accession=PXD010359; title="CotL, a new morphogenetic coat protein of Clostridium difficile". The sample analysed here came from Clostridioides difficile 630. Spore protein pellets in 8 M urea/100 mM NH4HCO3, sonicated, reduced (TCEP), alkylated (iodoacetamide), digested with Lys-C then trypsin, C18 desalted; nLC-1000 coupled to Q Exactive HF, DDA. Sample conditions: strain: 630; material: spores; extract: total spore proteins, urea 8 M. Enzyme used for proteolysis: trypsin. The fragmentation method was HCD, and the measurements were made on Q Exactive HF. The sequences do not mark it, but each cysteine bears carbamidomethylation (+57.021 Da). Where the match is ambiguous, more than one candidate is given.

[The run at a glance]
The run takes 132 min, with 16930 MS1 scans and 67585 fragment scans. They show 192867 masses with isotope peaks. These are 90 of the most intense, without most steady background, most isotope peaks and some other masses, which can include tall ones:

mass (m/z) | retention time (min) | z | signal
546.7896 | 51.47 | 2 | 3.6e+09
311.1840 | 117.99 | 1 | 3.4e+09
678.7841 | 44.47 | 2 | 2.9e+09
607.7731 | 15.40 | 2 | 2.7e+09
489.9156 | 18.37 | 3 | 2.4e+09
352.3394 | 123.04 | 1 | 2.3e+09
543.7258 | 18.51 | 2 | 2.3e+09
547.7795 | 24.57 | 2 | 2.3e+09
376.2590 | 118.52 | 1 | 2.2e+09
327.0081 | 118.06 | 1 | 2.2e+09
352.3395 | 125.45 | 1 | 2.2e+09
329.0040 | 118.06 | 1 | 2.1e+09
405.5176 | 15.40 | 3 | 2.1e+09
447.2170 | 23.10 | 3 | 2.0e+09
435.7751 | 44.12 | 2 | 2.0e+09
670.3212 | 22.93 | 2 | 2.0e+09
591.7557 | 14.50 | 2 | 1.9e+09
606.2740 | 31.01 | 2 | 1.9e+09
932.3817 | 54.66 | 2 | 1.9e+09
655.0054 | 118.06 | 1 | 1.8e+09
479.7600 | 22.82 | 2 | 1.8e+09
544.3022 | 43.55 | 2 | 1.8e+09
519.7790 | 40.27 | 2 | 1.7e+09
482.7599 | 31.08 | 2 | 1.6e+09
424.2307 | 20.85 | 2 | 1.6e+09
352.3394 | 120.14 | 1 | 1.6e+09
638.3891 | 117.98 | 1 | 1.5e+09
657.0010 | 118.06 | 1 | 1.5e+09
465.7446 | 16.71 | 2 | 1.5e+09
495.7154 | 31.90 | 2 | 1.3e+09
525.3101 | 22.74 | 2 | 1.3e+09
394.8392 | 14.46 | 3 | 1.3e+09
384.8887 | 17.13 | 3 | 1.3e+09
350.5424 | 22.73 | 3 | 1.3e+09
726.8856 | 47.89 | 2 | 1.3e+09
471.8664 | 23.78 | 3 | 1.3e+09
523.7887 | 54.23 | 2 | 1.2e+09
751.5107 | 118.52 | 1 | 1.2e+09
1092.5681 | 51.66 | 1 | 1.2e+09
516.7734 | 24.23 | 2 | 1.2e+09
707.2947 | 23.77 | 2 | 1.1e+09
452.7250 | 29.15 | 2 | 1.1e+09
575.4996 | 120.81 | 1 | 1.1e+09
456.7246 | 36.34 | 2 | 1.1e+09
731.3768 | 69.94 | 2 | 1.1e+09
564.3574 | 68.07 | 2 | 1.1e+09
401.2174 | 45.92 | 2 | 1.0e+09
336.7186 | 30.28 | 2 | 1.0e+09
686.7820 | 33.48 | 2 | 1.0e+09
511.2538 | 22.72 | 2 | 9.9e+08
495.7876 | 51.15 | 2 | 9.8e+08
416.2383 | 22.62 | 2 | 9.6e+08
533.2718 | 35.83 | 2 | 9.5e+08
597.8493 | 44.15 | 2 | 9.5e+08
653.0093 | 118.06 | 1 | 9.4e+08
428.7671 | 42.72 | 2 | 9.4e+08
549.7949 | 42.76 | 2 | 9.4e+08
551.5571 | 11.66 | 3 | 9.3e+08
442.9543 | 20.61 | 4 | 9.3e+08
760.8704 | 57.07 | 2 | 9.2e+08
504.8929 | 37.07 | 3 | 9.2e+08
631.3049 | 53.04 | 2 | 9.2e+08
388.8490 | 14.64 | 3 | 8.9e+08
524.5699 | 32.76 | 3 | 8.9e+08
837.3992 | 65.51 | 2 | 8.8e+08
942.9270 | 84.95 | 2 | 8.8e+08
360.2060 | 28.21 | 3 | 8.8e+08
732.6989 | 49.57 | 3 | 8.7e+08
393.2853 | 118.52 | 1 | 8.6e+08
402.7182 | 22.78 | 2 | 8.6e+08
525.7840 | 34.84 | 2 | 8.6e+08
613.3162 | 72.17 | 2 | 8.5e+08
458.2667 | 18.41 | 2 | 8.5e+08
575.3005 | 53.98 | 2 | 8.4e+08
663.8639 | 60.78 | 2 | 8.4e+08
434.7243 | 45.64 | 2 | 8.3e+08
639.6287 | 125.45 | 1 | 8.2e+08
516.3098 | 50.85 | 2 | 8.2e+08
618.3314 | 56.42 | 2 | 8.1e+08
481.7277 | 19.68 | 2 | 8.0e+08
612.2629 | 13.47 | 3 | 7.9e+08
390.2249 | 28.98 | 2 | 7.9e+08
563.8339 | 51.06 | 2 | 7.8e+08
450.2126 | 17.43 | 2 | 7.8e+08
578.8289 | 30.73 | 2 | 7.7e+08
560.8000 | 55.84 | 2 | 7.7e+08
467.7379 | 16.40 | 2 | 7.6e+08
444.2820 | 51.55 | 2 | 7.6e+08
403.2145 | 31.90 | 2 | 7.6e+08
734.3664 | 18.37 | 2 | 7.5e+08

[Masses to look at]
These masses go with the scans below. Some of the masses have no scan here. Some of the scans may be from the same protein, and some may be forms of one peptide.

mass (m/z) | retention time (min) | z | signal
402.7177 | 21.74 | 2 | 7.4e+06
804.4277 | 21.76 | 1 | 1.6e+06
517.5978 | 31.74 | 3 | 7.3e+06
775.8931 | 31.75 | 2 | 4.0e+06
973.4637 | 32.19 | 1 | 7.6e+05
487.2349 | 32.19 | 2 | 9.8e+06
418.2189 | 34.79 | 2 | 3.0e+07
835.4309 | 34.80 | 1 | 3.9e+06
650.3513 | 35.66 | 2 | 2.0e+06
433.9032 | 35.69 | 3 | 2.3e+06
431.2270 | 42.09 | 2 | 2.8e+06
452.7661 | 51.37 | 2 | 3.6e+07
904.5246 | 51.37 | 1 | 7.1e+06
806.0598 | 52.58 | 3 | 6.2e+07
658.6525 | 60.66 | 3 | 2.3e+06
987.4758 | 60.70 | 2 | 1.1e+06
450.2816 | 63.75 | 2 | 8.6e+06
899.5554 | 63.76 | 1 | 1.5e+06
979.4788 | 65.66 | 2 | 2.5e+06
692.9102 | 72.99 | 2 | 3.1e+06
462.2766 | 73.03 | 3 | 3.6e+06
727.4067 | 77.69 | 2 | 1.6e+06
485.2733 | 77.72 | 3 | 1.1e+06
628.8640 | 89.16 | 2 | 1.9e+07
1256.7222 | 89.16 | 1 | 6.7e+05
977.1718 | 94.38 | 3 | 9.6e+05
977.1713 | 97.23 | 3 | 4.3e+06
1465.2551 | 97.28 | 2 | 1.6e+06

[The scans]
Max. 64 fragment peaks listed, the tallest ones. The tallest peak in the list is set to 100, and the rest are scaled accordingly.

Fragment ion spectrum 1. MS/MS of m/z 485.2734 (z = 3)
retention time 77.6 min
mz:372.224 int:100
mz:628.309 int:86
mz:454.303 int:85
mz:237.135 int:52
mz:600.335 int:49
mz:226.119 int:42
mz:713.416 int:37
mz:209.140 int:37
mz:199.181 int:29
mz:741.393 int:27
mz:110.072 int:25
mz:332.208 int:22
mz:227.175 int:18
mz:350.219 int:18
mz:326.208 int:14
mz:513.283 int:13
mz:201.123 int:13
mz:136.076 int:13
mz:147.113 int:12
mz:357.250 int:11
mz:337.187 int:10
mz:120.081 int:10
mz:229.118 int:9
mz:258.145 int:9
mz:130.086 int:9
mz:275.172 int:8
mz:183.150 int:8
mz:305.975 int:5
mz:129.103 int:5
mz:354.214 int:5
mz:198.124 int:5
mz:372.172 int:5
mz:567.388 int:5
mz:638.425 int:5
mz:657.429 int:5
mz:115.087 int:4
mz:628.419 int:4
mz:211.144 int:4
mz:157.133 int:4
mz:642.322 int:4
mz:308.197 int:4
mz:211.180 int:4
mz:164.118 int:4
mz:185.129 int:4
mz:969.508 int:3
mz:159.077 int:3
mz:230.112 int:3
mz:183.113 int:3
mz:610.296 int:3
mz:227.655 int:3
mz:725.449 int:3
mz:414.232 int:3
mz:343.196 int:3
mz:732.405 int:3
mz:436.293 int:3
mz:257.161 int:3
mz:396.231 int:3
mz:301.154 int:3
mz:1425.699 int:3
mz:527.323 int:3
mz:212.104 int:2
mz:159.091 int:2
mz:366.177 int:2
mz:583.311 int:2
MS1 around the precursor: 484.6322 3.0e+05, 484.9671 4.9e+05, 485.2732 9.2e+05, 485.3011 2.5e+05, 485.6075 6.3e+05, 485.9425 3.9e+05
Labelled peaks:
ion	m/z
immonium H	110.072
y1-H2O	129.103
y1-NH3	130.086
immonium Y	136.076
y1	147.113
int LP-CO	183.150
int PQ-CO	198.124
int DI-CO	201.123
a2	209.140
int LP	211.144
int PQ	226.119
int DI	229.118
b2	237.135
y2-H2O	257.161
y2-NH3	258.145
y2	275.172
b3-H2O	332.208
b3	350.219
y3-H2O	354.214
y3	372.224
b4	513.283
y5-NH3	583.311
y5	600.335
b5-H2O	610.296
b5	628.309
y6	713.416
b6	741.393
b8	969.508
First choice: HVLYDILDLPQK
Probability correct: 99%
Likely interfering peptide: LLIATGASSAIPPIK, charge 3, m/z 484.63; its peaks: b2 227.175, y3 357.250, y4 454.303, y5 567.388, y6 638.425

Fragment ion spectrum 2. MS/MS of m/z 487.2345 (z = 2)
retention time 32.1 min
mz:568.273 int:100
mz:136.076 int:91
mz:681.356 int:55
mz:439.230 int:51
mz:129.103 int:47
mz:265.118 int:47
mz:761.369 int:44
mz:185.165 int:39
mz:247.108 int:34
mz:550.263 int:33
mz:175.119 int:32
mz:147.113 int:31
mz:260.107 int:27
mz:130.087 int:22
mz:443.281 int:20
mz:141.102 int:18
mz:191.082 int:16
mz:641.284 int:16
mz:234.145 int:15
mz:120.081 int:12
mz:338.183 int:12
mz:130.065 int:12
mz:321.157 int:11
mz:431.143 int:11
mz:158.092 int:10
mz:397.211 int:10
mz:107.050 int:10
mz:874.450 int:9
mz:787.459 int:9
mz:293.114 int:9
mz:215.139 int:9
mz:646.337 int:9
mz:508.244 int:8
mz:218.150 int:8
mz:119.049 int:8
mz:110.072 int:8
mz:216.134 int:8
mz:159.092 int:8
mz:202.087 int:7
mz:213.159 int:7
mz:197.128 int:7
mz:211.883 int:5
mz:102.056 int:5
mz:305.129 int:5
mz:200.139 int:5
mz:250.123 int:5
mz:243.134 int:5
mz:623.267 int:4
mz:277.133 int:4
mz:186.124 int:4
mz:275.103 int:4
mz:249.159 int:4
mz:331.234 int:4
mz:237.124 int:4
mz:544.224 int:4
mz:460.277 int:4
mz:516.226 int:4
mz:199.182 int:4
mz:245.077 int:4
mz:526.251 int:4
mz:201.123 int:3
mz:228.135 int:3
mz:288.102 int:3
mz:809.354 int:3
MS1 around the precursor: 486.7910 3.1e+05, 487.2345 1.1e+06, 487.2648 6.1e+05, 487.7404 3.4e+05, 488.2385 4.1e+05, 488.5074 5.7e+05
Labelled peaks:
ion	m/z
a1	102.056
immonium Y	136.076
y1-NH3	158.092
y1	175.119
int IE-CO	215.139
int IE	243.134
a2	265.118
b2-H2O	275.103
b2	293.114
y2-NH3	321.157
y2	338.183
y3	439.230
y4-H2O	550.263
y4	568.273
y5	681.356
First choice: EYIETYR
Probability correct: 90%

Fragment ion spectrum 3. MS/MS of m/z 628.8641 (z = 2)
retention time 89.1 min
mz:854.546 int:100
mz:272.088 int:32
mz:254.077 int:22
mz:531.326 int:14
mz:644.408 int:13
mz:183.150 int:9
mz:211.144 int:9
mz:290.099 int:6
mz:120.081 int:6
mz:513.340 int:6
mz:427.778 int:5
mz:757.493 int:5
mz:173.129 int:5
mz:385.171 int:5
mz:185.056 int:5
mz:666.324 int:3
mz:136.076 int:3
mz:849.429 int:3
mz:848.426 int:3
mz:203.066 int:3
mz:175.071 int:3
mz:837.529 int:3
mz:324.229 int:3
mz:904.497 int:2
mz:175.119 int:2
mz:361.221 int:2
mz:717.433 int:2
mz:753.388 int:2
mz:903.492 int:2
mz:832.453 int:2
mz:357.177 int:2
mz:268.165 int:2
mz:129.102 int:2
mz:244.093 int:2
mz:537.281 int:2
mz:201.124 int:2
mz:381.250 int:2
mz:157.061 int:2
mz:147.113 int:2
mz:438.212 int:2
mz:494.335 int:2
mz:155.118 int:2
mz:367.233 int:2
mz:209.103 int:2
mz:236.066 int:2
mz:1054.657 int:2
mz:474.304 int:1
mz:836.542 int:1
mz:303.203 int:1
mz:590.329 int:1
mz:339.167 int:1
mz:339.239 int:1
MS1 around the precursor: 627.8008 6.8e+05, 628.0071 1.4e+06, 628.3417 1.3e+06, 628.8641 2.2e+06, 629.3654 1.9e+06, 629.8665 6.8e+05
Labelled peaks:
ion	m/z
int SI-CO	173.129
a2	175.071
y1	175.119
int IP-CO	183.150
b2-H2O	185.056
int SI	201.124
b2	203.066
int IP	211.144
b3-H2O	272.088
b3	290.099
int IPL	324.229
y3	361.221
int PLIG	381.250
b4-H2O	385.171
y8 2+	427.778
y4	474.304
int PLIGI	494.335
y5	531.326
y6	644.408
y7	757.493
y8-H2O	836.542
y8-NH3	837.529
y8	854.546
y10	1054.657
First choice: DSSIPLIGIVSR
Probability correct: 99%
Likely interfering peptide: AHTQVEISLADGFPLGVK, charge 3, m/z 628.01; its peaks: y1 147.113, b2 209.103, y3 303.203, b4 438.212, y5 513.340, b5 537.281, b6 666.324, y7 717.433, y8 832.453, y9 903.492

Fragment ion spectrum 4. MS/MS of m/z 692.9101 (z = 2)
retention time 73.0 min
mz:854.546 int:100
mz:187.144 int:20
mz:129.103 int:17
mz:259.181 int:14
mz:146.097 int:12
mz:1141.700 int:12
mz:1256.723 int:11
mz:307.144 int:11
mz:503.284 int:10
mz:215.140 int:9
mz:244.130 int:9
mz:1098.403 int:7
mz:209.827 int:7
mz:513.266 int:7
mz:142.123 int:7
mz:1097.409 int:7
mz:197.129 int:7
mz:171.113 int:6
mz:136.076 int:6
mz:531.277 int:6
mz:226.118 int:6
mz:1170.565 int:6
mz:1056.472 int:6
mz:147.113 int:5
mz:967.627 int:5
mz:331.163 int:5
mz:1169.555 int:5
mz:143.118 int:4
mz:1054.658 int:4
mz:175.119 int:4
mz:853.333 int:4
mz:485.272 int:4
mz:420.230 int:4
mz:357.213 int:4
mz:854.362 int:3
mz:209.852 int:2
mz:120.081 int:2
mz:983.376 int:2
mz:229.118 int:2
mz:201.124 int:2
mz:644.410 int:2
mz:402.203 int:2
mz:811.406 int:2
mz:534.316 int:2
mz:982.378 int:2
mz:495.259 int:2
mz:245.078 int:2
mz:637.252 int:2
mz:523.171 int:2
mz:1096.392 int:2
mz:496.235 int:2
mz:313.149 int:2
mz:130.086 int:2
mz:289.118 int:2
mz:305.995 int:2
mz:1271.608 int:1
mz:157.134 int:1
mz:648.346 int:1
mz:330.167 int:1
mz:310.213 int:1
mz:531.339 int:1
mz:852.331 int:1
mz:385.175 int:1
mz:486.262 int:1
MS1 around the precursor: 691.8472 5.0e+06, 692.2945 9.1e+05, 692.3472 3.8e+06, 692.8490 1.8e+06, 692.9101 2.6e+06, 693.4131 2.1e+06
Against scan 3, the neutral mass is about 128.09 Da heavier. Shared peaks include scan 3's y1, y6, y8 and y10. Shifted by that mass: scan 3's b2 to 331.163 (b3 here).
Labelled peaks:
ion	m/z
int IG-CO	143.118
int IG	171.113
y1	175.119
int SI	201.124
b2-H2O	226.118
b2	244.130
b3-H2O	313.149
b3	331.163
int GIVS	357.213
a5	503.284
b5-H2O	513.266
b5	531.277
y6	644.410
y8	854.546
y9	967.627
y10	1054.658
y11	1141.700
y12	1256.723
First choice: KDSSIPLIGIVSR
Probability correct: 99%

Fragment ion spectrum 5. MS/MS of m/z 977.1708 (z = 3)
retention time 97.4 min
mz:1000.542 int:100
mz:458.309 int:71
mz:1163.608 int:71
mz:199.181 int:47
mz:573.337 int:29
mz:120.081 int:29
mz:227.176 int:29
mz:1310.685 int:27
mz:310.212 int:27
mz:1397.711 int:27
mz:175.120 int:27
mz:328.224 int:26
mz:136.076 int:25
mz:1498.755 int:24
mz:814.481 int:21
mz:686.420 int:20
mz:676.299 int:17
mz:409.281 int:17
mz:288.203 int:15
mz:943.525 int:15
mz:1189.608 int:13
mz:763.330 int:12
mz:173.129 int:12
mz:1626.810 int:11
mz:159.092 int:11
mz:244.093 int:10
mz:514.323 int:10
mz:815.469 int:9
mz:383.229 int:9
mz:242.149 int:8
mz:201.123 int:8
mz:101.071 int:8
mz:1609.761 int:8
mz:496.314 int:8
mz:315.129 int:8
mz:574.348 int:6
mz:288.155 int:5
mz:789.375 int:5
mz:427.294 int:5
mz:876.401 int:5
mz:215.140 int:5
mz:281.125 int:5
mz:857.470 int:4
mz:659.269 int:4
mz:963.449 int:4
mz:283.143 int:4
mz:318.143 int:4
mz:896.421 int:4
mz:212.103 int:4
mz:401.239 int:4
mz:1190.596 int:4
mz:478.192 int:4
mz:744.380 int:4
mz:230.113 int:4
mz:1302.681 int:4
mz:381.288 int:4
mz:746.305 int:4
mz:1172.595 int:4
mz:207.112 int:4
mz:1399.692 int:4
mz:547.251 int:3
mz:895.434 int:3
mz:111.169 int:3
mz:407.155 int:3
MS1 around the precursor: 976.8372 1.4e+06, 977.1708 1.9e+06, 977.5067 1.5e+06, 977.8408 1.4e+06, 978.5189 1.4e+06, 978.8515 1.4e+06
Labelled peaks:
ion	m/z
immonium Q	101.071
immonium F	120.081
immonium Y	136.076
int TV-CO	173.129
y1	175.120
a2	199.181
int TV	201.123
int QT-H2O	212.103
int IT	215.140
b2	227.176
int QT	230.113
int IQ	242.149
int NE	244.093
int TVS	288.155
y2	288.203
b3-H2O	310.212
int ANE	315.129
b3	328.224
int ITVS	401.239
b4-H2O	409.281
b4	427.294
y4	458.309
int YANE	478.192
b5-H2O	496.314
b5	514.323
int PTYAN	547.251
y5	573.337
int PTYANE	676.299
y6	686.420
y7	814.481
b8-H2O	857.470
y8	943.525
y9	1000.542
y10	1163.608
b11-NH3	1172.595
b11	1189.608
b12	1302.681
y11	1310.685
y12	1397.711
y25-NH3 2+	1399.692
y13	1498.755
y14	1626.810
First choice: IITVSPTYANEIQTSFYGEQLDGLLR picked at isotope +1
Probability correct: 98%

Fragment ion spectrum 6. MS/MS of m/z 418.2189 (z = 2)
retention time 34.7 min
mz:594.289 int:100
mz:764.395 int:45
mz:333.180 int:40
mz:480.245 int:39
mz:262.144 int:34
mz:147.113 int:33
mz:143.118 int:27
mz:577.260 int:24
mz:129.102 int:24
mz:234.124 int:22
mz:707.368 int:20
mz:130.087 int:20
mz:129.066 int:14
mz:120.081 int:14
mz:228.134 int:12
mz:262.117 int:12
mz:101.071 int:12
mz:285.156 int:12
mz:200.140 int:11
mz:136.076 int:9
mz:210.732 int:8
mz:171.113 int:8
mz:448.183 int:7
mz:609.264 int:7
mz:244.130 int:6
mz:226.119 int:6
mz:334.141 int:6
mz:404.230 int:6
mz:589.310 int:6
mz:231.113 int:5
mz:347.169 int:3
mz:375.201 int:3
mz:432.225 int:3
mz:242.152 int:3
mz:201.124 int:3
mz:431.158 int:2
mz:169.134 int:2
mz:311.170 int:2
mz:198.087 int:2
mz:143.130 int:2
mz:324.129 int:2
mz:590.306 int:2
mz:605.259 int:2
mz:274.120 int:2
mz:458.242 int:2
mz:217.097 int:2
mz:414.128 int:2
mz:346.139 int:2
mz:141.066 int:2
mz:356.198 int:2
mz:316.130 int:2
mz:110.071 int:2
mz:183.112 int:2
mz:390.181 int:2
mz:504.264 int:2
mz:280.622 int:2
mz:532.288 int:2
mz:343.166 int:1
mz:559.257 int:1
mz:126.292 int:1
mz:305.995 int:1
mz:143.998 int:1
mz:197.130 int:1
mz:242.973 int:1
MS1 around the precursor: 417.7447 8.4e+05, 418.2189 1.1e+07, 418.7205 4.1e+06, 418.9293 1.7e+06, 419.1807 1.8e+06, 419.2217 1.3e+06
Labelled peaks:
ion	m/z
a2	101.071
immonium F	120.081
b2	129.066
y1-H2O	129.102
y1-NH3	130.087
int GI-CO	143.118
y1	147.113
int GI	171.113
int IN-CO	200.140
int IN	228.134
int NF-CO	234.124
b3	242.152
y2-H2O	244.130
int NF	262.117
y2	262.144
int GIN	285.156
y3	333.180
int FAD	334.141
b4	356.198
int INF	375.201
int GINF	432.225
int NFAD	448.183
y4	480.245
y5-NH3	577.260
y5	594.289
y6	707.368
y7	764.395
First choice: AGINFADK
Probability correct: 99%

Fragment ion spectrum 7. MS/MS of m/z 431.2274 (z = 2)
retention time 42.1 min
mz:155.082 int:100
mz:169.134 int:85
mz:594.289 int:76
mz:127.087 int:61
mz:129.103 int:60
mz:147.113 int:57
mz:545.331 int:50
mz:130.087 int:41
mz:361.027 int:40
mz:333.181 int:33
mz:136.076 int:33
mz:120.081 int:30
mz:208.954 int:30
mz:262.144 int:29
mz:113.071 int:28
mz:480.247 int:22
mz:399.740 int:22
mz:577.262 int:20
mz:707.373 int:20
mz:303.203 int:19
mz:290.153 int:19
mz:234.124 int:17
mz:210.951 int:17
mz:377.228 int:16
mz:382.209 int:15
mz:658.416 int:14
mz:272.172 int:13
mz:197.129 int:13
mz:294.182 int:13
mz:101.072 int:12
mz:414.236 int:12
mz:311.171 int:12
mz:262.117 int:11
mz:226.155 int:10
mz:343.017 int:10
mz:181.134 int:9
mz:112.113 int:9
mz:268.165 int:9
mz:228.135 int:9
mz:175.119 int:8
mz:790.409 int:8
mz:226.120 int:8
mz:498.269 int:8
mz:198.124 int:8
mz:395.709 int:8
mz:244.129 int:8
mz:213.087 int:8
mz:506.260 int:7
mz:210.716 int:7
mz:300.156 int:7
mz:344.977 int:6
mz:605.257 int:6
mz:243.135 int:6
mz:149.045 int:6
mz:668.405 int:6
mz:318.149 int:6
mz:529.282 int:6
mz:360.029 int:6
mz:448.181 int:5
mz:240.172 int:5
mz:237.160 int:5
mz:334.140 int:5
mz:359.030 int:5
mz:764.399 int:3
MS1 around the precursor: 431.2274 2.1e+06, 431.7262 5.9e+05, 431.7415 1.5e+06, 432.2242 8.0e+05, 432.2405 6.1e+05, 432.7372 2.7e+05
Against scan 6, this peptide measures about 26.02 Da heavier. The peaks in common include scan 6's y1, y3, y4, y5, y6 and y7. Moved by the same mass: scan 6's b2 to 155.082, b3 to 268.165, b4 to 382.209.
Labelled peaks:
ion	m/z
immonium F	120.081
a2	127.087
y1-H2O	129.103
y1-NH3	130.087
y1	147.113
b2	155.082
int IN	228.135
int NF-CO	234.124
a3	240.172
y2-H2O	244.129
int NF	262.117
b3	268.165
y3	333.181
int FAD	334.140
b4	382.209
int NFAD	448.181
y4	480.247
b5	529.282
y5-NH3	577.262
y5	594.289
y6	707.373
y7	764.399
First choice: [Delta:H(2)C(2)]-AGINFADK
Probability correct: 85%

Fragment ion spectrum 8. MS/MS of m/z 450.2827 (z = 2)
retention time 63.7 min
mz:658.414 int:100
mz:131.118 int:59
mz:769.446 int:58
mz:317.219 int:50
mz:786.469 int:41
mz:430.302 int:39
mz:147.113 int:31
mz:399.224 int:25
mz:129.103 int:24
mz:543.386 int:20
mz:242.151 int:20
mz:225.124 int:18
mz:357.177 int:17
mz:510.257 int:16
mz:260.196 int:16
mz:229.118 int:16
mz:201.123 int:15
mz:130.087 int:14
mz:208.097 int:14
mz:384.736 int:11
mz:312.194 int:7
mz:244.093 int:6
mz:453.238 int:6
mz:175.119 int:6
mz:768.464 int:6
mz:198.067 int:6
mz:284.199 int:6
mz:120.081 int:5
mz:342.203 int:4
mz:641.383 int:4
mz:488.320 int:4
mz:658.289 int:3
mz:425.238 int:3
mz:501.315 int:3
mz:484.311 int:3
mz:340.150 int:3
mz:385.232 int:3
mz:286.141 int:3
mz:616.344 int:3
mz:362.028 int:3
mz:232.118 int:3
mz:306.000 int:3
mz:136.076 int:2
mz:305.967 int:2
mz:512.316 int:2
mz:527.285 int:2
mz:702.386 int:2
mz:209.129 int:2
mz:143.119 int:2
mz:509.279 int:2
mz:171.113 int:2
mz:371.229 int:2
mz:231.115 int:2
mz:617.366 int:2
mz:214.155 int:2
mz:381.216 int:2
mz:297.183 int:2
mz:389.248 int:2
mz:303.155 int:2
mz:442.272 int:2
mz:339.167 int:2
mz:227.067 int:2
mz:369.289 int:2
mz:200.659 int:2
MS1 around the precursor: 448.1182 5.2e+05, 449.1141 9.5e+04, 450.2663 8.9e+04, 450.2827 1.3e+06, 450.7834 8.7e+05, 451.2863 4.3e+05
Labelled peaks:
ion	m/z
y1-H2O	129.103
y1-NH3	130.087
int LG-CO	143.119
y1	147.113
int LG	171.113
int DI-CO	201.123
a2	214.155
b2-NH3	225.124
int DI	229.118
b2	242.151
int QD	244.093
y2	260.196
int ILG	284.199
y3	317.219
b3-H2O	339.167
b3-NH3	340.150
int DIL	342.203
b3	357.177
y7-H2O 2+	384.736
int DILG	399.224
y4	430.302
b4-NH3	453.238
y5	543.386
y6-NH3	641.383
y6	658.414
y7-H2O	768.464
y7-NH3	769.446
y7	786.469
First choice: LQDILGLK
Probability correct: 99%

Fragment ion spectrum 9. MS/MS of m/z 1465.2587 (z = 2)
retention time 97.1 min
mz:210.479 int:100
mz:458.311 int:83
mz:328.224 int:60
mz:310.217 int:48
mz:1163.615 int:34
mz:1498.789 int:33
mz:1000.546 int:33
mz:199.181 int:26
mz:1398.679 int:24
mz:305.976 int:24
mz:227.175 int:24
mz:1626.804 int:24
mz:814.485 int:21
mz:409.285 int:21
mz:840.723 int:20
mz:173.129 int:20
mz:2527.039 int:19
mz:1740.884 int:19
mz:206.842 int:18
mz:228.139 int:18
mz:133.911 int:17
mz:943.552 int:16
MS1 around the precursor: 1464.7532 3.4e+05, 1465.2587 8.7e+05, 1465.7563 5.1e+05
Labelled peaks:
ion	m/z
a2	199.181
b2	227.175
b3-H2O	310.217
b3	328.224
b4-H2O	409.285
y4	458.311
y7	814.485
y9	1000.546
y10	1163.615
y14	1626.804
First choice: IITVSPTYANEIQTSFYGEQLDGLLR picked at isotope +1
Probability correct: 85%

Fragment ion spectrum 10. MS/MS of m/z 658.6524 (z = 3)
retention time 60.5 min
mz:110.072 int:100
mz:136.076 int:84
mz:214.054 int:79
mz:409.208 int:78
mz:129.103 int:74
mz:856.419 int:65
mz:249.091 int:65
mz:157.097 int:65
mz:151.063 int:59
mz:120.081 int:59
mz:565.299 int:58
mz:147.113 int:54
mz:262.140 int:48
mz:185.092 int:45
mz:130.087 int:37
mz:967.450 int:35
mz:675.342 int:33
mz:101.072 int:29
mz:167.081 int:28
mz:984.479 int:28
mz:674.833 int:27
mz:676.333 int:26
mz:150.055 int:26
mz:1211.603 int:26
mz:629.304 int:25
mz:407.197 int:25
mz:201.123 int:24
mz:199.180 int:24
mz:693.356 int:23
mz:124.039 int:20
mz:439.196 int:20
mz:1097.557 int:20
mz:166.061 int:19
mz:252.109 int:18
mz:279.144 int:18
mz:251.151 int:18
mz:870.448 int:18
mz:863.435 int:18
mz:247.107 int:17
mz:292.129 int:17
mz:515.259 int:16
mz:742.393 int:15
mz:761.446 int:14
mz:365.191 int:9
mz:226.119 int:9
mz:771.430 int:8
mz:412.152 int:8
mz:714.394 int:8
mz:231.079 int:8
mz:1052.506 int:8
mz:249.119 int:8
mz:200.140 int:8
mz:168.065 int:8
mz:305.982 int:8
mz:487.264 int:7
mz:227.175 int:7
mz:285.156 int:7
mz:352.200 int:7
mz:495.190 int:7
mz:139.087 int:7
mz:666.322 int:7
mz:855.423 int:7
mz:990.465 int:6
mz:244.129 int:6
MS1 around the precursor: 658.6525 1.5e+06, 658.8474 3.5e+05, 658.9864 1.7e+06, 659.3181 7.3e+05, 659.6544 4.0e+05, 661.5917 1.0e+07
Labelled peaks:
ion	m/z
immonium Q	101.072
immonium H	110.072
immonium F	120.081
y1-H2O	129.103
y1-NH3	130.087
immonium Y	136.076
y1	147.113
int GV	157.097
b2-CH4SO	185.092
b2-H2O	231.079
y2-H2O	244.129
b2	249.091
int IH	251.151
int HN	252.109
y2	262.140
int QGV	285.156
int QY	292.129
int TIH	352.200
int IHN	365.191
y3	409.208
b3	412.152
b7 2+	439.196
b4-H2O	495.190
int YTIH	515.259
y5	565.299
y11-NH3 2+	666.322
y11 2+	674.833
y6-H2O	675.342
y6-NH3	676.333
y6	693.356
y7	856.419
y14 2+	863.435
y8-NH3	967.450
y8	984.479
b8	990.465
y9	1097.557
y10	1211.603
First choice: TM[Oxidation]YTIHNLQYQGVFDK
Probability correct: 99%

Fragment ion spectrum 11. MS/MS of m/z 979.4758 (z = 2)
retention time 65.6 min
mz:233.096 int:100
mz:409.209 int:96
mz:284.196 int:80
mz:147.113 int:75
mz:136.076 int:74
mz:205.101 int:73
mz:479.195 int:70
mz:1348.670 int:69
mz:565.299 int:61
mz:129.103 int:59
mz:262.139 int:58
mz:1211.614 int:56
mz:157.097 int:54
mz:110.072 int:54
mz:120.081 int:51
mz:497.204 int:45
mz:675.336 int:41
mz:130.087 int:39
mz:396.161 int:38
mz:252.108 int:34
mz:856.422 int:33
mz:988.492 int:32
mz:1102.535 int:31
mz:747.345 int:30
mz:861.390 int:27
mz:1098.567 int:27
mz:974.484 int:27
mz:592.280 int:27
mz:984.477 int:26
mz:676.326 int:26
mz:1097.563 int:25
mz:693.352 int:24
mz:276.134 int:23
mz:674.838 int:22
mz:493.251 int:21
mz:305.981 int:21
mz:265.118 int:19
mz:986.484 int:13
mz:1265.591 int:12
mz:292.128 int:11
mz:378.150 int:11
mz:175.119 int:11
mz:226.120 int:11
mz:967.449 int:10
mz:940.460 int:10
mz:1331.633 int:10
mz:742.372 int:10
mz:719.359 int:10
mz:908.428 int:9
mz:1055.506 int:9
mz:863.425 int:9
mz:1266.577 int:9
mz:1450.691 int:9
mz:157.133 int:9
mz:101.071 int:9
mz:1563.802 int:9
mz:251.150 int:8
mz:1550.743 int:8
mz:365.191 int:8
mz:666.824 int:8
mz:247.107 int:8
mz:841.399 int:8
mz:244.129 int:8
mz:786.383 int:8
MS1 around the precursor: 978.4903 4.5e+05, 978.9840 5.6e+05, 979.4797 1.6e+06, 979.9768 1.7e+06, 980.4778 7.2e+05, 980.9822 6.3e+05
Against scan 10, the neutral mass is about 16.00 Da lighter. Shared peaks include that scan's y5, y6, y7, y8, y9, y10, y11 2+ and y14 2+. Shifted by that mass: that scan's b2 to 233.096, b3 to 396.161, b8 to 974.484.
Labelled peaks:
ion	m/z
immonium Q	101.071
immonium H	110.072
immonium F	120.081
y1-H2O	129.103
y1-NH3	130.087
immonium Y	136.076
y1	147.113
int GV	157.097
a2	205.101
b2	233.096
y2-H2O	244.129
int YT-H2O	247.107
int IH	251.150
int HN	252.108
y2	262.139
int YT	265.118
int QY	292.128
int IHN	365.191
b3-H2O	378.150
b3	396.161
y3	409.209
b4-H2O	479.195
int HNLQ	493.251
b4	497.204
y5	565.299
b5-H2O	592.280
y11 2+	674.838
y6-H2O	675.336
y6-NH3	676.326
y6	693.352
a6	719.359
b6	747.345
y7	856.422
b7	861.390
y14 2+	863.425
y8-NH3	967.449
b8	974.484
y8	984.477
y9	1097.563
y9 iso1	1098.567
b9	1102.535
y10	1211.614
b10	1265.591
y11-NH3	1331.633
y11	1348.670
b12	1450.691
First choice: TMYTIHNLQYQGVFDK
Probability correct: 99%

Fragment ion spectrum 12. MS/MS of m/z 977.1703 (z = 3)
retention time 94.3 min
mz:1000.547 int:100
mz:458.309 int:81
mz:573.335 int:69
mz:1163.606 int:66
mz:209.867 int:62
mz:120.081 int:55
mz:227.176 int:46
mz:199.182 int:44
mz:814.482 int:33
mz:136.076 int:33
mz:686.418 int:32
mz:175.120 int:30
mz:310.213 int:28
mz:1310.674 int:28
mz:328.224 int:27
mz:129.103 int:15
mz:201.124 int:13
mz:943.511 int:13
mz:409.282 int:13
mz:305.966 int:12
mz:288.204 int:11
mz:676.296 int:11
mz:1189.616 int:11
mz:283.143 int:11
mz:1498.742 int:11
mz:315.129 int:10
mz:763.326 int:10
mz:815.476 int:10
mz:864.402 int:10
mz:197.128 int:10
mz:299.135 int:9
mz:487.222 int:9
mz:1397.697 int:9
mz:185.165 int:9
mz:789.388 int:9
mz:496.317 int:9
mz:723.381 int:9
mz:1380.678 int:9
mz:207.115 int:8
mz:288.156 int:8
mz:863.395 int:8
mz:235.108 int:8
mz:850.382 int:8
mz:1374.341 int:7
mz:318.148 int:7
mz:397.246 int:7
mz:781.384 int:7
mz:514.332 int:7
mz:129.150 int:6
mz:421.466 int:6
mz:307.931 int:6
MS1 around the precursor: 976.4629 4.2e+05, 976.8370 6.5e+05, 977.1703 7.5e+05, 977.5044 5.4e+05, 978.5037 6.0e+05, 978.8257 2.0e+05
Labelled peaks:
ion	m/z
immonium F	120.081
immonium Y	136.076
y1	175.120
a2	199.182
int TV	201.124
int YA-CO	207.115
b2	227.176
int YA	235.108
int TVS	288.156
y2	288.204
b3-H2O	310.213
int ANE	315.129
b3	328.224
b4-H2O	409.282
y4	458.309
b5-H2O	496.317
b5	514.332
y5	573.335
int PTYANE	676.296
y6	686.418
y7	814.482
y8	943.511
y9	1000.547
y10	1163.606
b11	1189.616
y11	1310.674
y12-NH3	1380.678
y12	1397.697
y13	1498.742
First choice: IITVSPTYANEIQTSFYGEQLDGLLR picked at isotope +1
Probability correct: 95%

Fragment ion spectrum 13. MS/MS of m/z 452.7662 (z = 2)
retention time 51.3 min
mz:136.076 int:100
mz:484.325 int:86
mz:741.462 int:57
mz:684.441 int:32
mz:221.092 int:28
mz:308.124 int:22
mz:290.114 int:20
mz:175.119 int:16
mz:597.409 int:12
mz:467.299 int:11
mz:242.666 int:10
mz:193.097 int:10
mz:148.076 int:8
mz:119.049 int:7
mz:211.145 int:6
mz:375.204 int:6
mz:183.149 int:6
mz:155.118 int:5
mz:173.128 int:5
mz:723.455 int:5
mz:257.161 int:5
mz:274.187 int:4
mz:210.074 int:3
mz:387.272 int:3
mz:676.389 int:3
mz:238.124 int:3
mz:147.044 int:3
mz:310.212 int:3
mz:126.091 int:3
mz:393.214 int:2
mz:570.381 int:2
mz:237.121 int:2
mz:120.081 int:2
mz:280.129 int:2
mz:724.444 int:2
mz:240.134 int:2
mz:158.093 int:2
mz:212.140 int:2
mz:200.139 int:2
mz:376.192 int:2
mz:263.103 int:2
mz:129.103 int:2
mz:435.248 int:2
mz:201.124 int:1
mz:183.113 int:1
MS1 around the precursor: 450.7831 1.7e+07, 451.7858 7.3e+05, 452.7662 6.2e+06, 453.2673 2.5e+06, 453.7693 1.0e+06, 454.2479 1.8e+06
Labelled peaks:
ion	m/z
immonium Y	136.076
y1-NH3	158.093
int SL-CO	173.128
y1	175.119
int SL-H2O	183.113
int LP-CO	183.149
a2	193.097
int SL	201.124
int LP	211.145
b2	221.092
y4 2+	242.666
y2-NH3	257.161
y2	274.187
a3	280.129
b3-H2O	290.114
b3	308.124
int PIV	310.212
y3	387.272
y4-NH3	467.299
y4	484.325
y5	597.409
y6	684.441
y7-H2O	723.455
y7	741.462
First choice: YGSLPIVR
Probability correct: 99%

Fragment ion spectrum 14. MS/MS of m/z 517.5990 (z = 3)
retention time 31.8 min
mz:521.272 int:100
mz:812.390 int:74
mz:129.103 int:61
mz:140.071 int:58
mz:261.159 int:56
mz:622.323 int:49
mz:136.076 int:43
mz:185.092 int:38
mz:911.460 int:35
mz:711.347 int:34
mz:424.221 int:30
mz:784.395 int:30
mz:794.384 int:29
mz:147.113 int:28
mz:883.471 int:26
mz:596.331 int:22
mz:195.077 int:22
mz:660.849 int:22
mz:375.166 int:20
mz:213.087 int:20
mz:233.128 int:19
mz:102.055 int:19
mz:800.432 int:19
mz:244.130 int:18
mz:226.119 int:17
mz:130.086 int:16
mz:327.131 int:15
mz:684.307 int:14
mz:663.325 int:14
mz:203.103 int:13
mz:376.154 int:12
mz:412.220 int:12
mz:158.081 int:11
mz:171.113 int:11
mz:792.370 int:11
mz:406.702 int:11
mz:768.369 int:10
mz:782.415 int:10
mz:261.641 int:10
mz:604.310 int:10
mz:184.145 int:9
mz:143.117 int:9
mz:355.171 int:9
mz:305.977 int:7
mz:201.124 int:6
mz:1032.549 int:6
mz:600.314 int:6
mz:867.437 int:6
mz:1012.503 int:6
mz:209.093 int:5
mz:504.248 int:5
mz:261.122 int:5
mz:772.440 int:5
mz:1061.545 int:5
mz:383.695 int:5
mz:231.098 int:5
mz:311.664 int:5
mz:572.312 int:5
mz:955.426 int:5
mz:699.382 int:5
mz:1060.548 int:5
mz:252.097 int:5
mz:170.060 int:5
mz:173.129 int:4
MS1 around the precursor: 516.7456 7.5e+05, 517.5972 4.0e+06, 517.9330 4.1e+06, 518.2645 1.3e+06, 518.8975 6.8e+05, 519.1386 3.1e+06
Labelled peaks:
ion	m/z
a1	102.055
y1-H2O	129.103
y1-NH3	130.086
immonium Y	136.076
int GL-CO	143.117
y1	147.113
int GL	171.113
int TV-CO	173.129
int TV	201.124
a2	203.103
b2-H2O	213.087
b2	231.098
int PY-CO	233.128
y2-NH3	244.130
int PY	261.122
y2	261.159
y5 2+	311.664
b4-H2O	327.131
int PYN	375.166
b8-H2O 2+	406.702
y3	424.221
y4-NH3	504.248
y4	521.272
y5-H2O	604.310
y5	622.323
y12 2+	660.849
b7-H2O	711.347
b8-H2O	812.390
b9-H2O	911.460
b10-H2O	1012.503
First choice: ETGGLRDTVTPYNK
Probability correct: 90%

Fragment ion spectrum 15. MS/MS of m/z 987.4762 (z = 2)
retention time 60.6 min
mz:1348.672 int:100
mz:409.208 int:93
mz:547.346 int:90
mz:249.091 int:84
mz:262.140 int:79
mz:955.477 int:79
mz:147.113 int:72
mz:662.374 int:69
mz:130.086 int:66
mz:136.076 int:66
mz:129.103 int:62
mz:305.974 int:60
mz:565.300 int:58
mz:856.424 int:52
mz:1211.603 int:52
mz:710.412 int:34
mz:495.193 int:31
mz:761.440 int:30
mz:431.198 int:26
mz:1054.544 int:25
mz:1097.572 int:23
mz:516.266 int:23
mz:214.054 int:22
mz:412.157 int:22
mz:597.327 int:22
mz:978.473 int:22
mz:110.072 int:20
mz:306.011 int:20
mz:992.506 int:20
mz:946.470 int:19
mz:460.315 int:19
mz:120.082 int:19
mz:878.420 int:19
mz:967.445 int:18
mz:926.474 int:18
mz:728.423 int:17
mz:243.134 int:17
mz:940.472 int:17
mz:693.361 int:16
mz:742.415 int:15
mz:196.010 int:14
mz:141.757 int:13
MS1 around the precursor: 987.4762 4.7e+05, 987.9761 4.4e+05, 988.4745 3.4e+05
The same neutral mass as scan 10, in a different charge state and at about the same time. The peaks in common include that scan's y1, y2, y3, y5, y6, y7, y9 and y10.
Labelled peaks:
ion	m/z
immonium H	110.072
immonium F	120.082
y1-H2O	129.103
y1-NH3	130.086
immonium Y	136.076
y1	147.113
b2	249.091
y2	262.140
y3	409.208
b3	412.157
b4-H2O	495.193
y5	565.300
y6	693.361
y7	856.424
b8-CH4SO	926.474
precursor-CH4SO 2+	955.477
y8-NH3	967.445
precursor-H2O 2+	978.473
y9	1097.572
y10	1211.603
y11	1348.672
First choice: TM[Oxidation]YTIHNLQYQGVFDK
Probability correct: 99%

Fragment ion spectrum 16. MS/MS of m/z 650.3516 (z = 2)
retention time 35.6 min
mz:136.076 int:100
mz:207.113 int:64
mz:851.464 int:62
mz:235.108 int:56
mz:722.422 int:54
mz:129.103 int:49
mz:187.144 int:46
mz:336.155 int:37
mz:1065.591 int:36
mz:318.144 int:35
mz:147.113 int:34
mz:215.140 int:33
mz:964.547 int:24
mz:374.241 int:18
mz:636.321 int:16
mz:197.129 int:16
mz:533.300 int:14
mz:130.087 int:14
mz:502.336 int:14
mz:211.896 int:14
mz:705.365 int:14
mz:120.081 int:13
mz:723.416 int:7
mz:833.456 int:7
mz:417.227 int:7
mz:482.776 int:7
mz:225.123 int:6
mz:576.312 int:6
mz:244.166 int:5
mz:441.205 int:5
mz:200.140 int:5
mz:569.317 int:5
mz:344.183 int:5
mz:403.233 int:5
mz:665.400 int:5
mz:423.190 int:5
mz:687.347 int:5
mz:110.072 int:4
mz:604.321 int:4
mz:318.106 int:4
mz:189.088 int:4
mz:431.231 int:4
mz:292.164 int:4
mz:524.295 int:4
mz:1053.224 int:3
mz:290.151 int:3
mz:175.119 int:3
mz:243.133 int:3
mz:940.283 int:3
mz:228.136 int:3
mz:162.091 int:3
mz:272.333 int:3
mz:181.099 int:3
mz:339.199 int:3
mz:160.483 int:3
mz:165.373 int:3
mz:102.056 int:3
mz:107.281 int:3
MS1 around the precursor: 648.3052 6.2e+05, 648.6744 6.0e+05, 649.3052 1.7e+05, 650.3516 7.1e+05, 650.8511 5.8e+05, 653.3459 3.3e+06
Labelled peaks:
ion	m/z
immonium E	102.056
y1-H2O	129.103
y1-NH3	130.087
immonium Y	136.076
y1	147.113
int TL-CO	187.144
int TL-H2O	197.129
int NI-CO	200.140
a2	207.113
int TL	215.140
int LE-H2O	225.123
int NI	228.136
b2	235.108
int LE	243.133
int YK	292.164
b3-H2O	318.144
b3	336.155
int TLE	344.183
y3	374.241
y7-H2O 2+	417.227
b4-H2O	431.231
y8 2+	482.776
y4	502.336
y9-H2O 2+	524.295
y9 2+	533.300
y5	665.400
y6	722.422
y7-H2O	833.456
y7	851.464
y8	964.547
y9	1065.591
First choice: YATLEGYKNIK
Probability correct: 99%

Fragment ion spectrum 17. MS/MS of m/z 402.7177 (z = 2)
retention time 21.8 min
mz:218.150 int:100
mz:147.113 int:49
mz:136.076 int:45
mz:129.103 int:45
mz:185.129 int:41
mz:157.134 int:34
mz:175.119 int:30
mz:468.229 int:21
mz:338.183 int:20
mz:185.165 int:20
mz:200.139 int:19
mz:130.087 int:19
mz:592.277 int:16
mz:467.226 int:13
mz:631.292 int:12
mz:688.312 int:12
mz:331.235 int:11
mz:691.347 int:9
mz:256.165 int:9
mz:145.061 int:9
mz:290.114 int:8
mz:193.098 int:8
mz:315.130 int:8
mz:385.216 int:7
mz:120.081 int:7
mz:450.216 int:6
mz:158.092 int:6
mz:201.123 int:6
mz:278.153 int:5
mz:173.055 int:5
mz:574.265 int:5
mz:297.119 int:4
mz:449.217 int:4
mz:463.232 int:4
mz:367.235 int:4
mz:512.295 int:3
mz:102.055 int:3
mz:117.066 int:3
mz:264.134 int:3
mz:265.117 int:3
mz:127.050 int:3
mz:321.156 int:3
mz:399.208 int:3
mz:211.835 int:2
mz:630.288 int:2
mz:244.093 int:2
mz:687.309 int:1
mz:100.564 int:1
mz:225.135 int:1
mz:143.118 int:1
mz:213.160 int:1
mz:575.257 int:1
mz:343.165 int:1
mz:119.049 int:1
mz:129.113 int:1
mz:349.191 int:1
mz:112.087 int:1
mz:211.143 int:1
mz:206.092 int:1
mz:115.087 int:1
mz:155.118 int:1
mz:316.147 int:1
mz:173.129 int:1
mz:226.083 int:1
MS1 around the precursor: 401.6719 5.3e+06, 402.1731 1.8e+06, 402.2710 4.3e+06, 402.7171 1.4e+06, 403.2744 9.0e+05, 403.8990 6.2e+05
Labelled peaks:
ion	m/z
immonium E	102.055
y1-H2O	129.103
y1-NH3	130.087
y1	147.113
a2	185.165
b2	213.160
y2	278.153
y3	349.191
y4	463.232
y5-H2O	574.265
y5	592.277
y6	691.347
First choice: LVENAMK
Probability correct: 95%

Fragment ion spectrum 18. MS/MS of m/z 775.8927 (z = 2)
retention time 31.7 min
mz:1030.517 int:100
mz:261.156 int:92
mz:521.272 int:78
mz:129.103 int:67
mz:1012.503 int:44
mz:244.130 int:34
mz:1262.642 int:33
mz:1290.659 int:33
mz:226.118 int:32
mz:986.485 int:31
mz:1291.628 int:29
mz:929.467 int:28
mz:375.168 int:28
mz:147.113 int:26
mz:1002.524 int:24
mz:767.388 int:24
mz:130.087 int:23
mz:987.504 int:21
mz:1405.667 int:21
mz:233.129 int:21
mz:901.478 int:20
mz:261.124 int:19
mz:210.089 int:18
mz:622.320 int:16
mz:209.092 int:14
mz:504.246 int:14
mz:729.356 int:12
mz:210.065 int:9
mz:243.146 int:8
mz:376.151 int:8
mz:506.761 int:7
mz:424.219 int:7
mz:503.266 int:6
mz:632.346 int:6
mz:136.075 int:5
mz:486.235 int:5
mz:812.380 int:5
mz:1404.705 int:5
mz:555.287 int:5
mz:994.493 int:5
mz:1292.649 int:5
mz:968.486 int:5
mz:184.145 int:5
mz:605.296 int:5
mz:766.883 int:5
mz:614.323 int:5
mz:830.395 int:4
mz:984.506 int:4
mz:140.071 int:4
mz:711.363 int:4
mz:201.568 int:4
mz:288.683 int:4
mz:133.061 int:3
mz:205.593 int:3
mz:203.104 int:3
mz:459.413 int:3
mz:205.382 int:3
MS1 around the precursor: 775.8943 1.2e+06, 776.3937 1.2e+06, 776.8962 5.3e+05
Same neutral mass as scan 14, at another charge and at about the same time. The peaks in common include scan 14's y1, y2, y3, y4 and y5.
Labelled peaks:
ion	m/z
y1-H2O	129.103
y1-NH3	130.087
immonium Y	136.075
y1	147.113
a2	203.104
int PY-CO	233.129
y2-H2O	243.146
y2-NH3	244.130
int PY	261.124
y2	261.156
int PYN	375.168
y3	424.219
y4-NH3	504.246
b10-H2O 2+	506.761
y4	521.272
b11-H2O 2+	555.287
y5-NH3	605.296
b6	614.323
y5	622.320
y11 2+	632.346
y13 2+	711.363
b7	729.356
precursor-H2O 2+	766.883
precursor-NH3 2+	767.388
b8-H2O	812.380
b8	830.395
a9	901.478
b9	929.467
a10	1002.524
b10-H2O	1012.503
b10	1030.517
y13-NH3	1404.705
First choice: ETGGLRDTVTPYNK
Probability correct: 99%

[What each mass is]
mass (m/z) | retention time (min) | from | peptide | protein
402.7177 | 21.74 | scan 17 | LVENAMK | glgA
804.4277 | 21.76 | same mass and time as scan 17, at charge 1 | LVENAMK | glgA
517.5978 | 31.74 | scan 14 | ETGGLRDTVTPYNK | glgA
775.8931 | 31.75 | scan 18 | ETGGLRDTVTPYNK | glgA
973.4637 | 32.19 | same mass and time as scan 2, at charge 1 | EYIETYR | glgA
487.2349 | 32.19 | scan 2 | EYIETYR | glgA
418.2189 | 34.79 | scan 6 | AGINFADK | glgA
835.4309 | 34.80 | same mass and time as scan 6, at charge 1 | AGINFADK | glgA
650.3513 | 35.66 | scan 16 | YATLEGYKNIK | glgA
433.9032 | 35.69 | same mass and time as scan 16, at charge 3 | YATLEGYKNIK | glgA
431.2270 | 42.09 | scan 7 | [Delta:H(2)C(2)]-AGINFADK | glgA
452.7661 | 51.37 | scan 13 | YGSLPIVR | glgA
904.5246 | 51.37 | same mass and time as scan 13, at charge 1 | YGSLPIVR | glgA
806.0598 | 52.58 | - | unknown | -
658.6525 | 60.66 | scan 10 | TM[Oxidation]YTIHNLQYQGVFDK | glgA
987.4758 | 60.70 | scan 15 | TM[Oxidation]YTIHNLQYQGVFDK | glgA
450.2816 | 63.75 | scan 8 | LQDILGLK | glgA
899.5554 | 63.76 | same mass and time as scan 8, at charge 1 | LQDILGLK | glgA
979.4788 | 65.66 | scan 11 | TMYTIHNLQYQGVFDK | glgA
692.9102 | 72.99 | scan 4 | KDSSIPLIGIVSR | glgA
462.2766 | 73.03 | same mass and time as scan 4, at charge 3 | KDSSIPLIGIVSR | glgA
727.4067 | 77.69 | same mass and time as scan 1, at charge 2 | HVLYDILDLPQK | glgA
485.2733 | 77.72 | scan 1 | HVLYDILDLPQK | glgA
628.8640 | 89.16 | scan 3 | DSSIPLIGIVSR | glgA
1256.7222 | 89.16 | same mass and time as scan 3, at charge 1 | DSSIPLIGIVSR | glgA
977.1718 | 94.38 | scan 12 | IITVSPTYANEIQTSFYGEQLDGLLR picked at isotope +1 | glgA
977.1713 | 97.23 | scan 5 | IITVSPTYANEIQTSFYGEQLDGLLR picked at isotope +1 | glgA
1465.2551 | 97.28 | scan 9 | IITVSPTYANEIQTSFYGEQLDGLLR picked at isotope +1 | glgA

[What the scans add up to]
- Scans 1, 2, 3, 4, 5, 6, 7, 8, 9, 10, 11, 12, 13, 14, 15, 16, 17 and 18: 12 peptides of Glycogen synthase (glgA, Q18A79). These scans cover residues 151-189, 207-240, 285-305, 394-415, 453-459 and 470-476 of its 480 residues.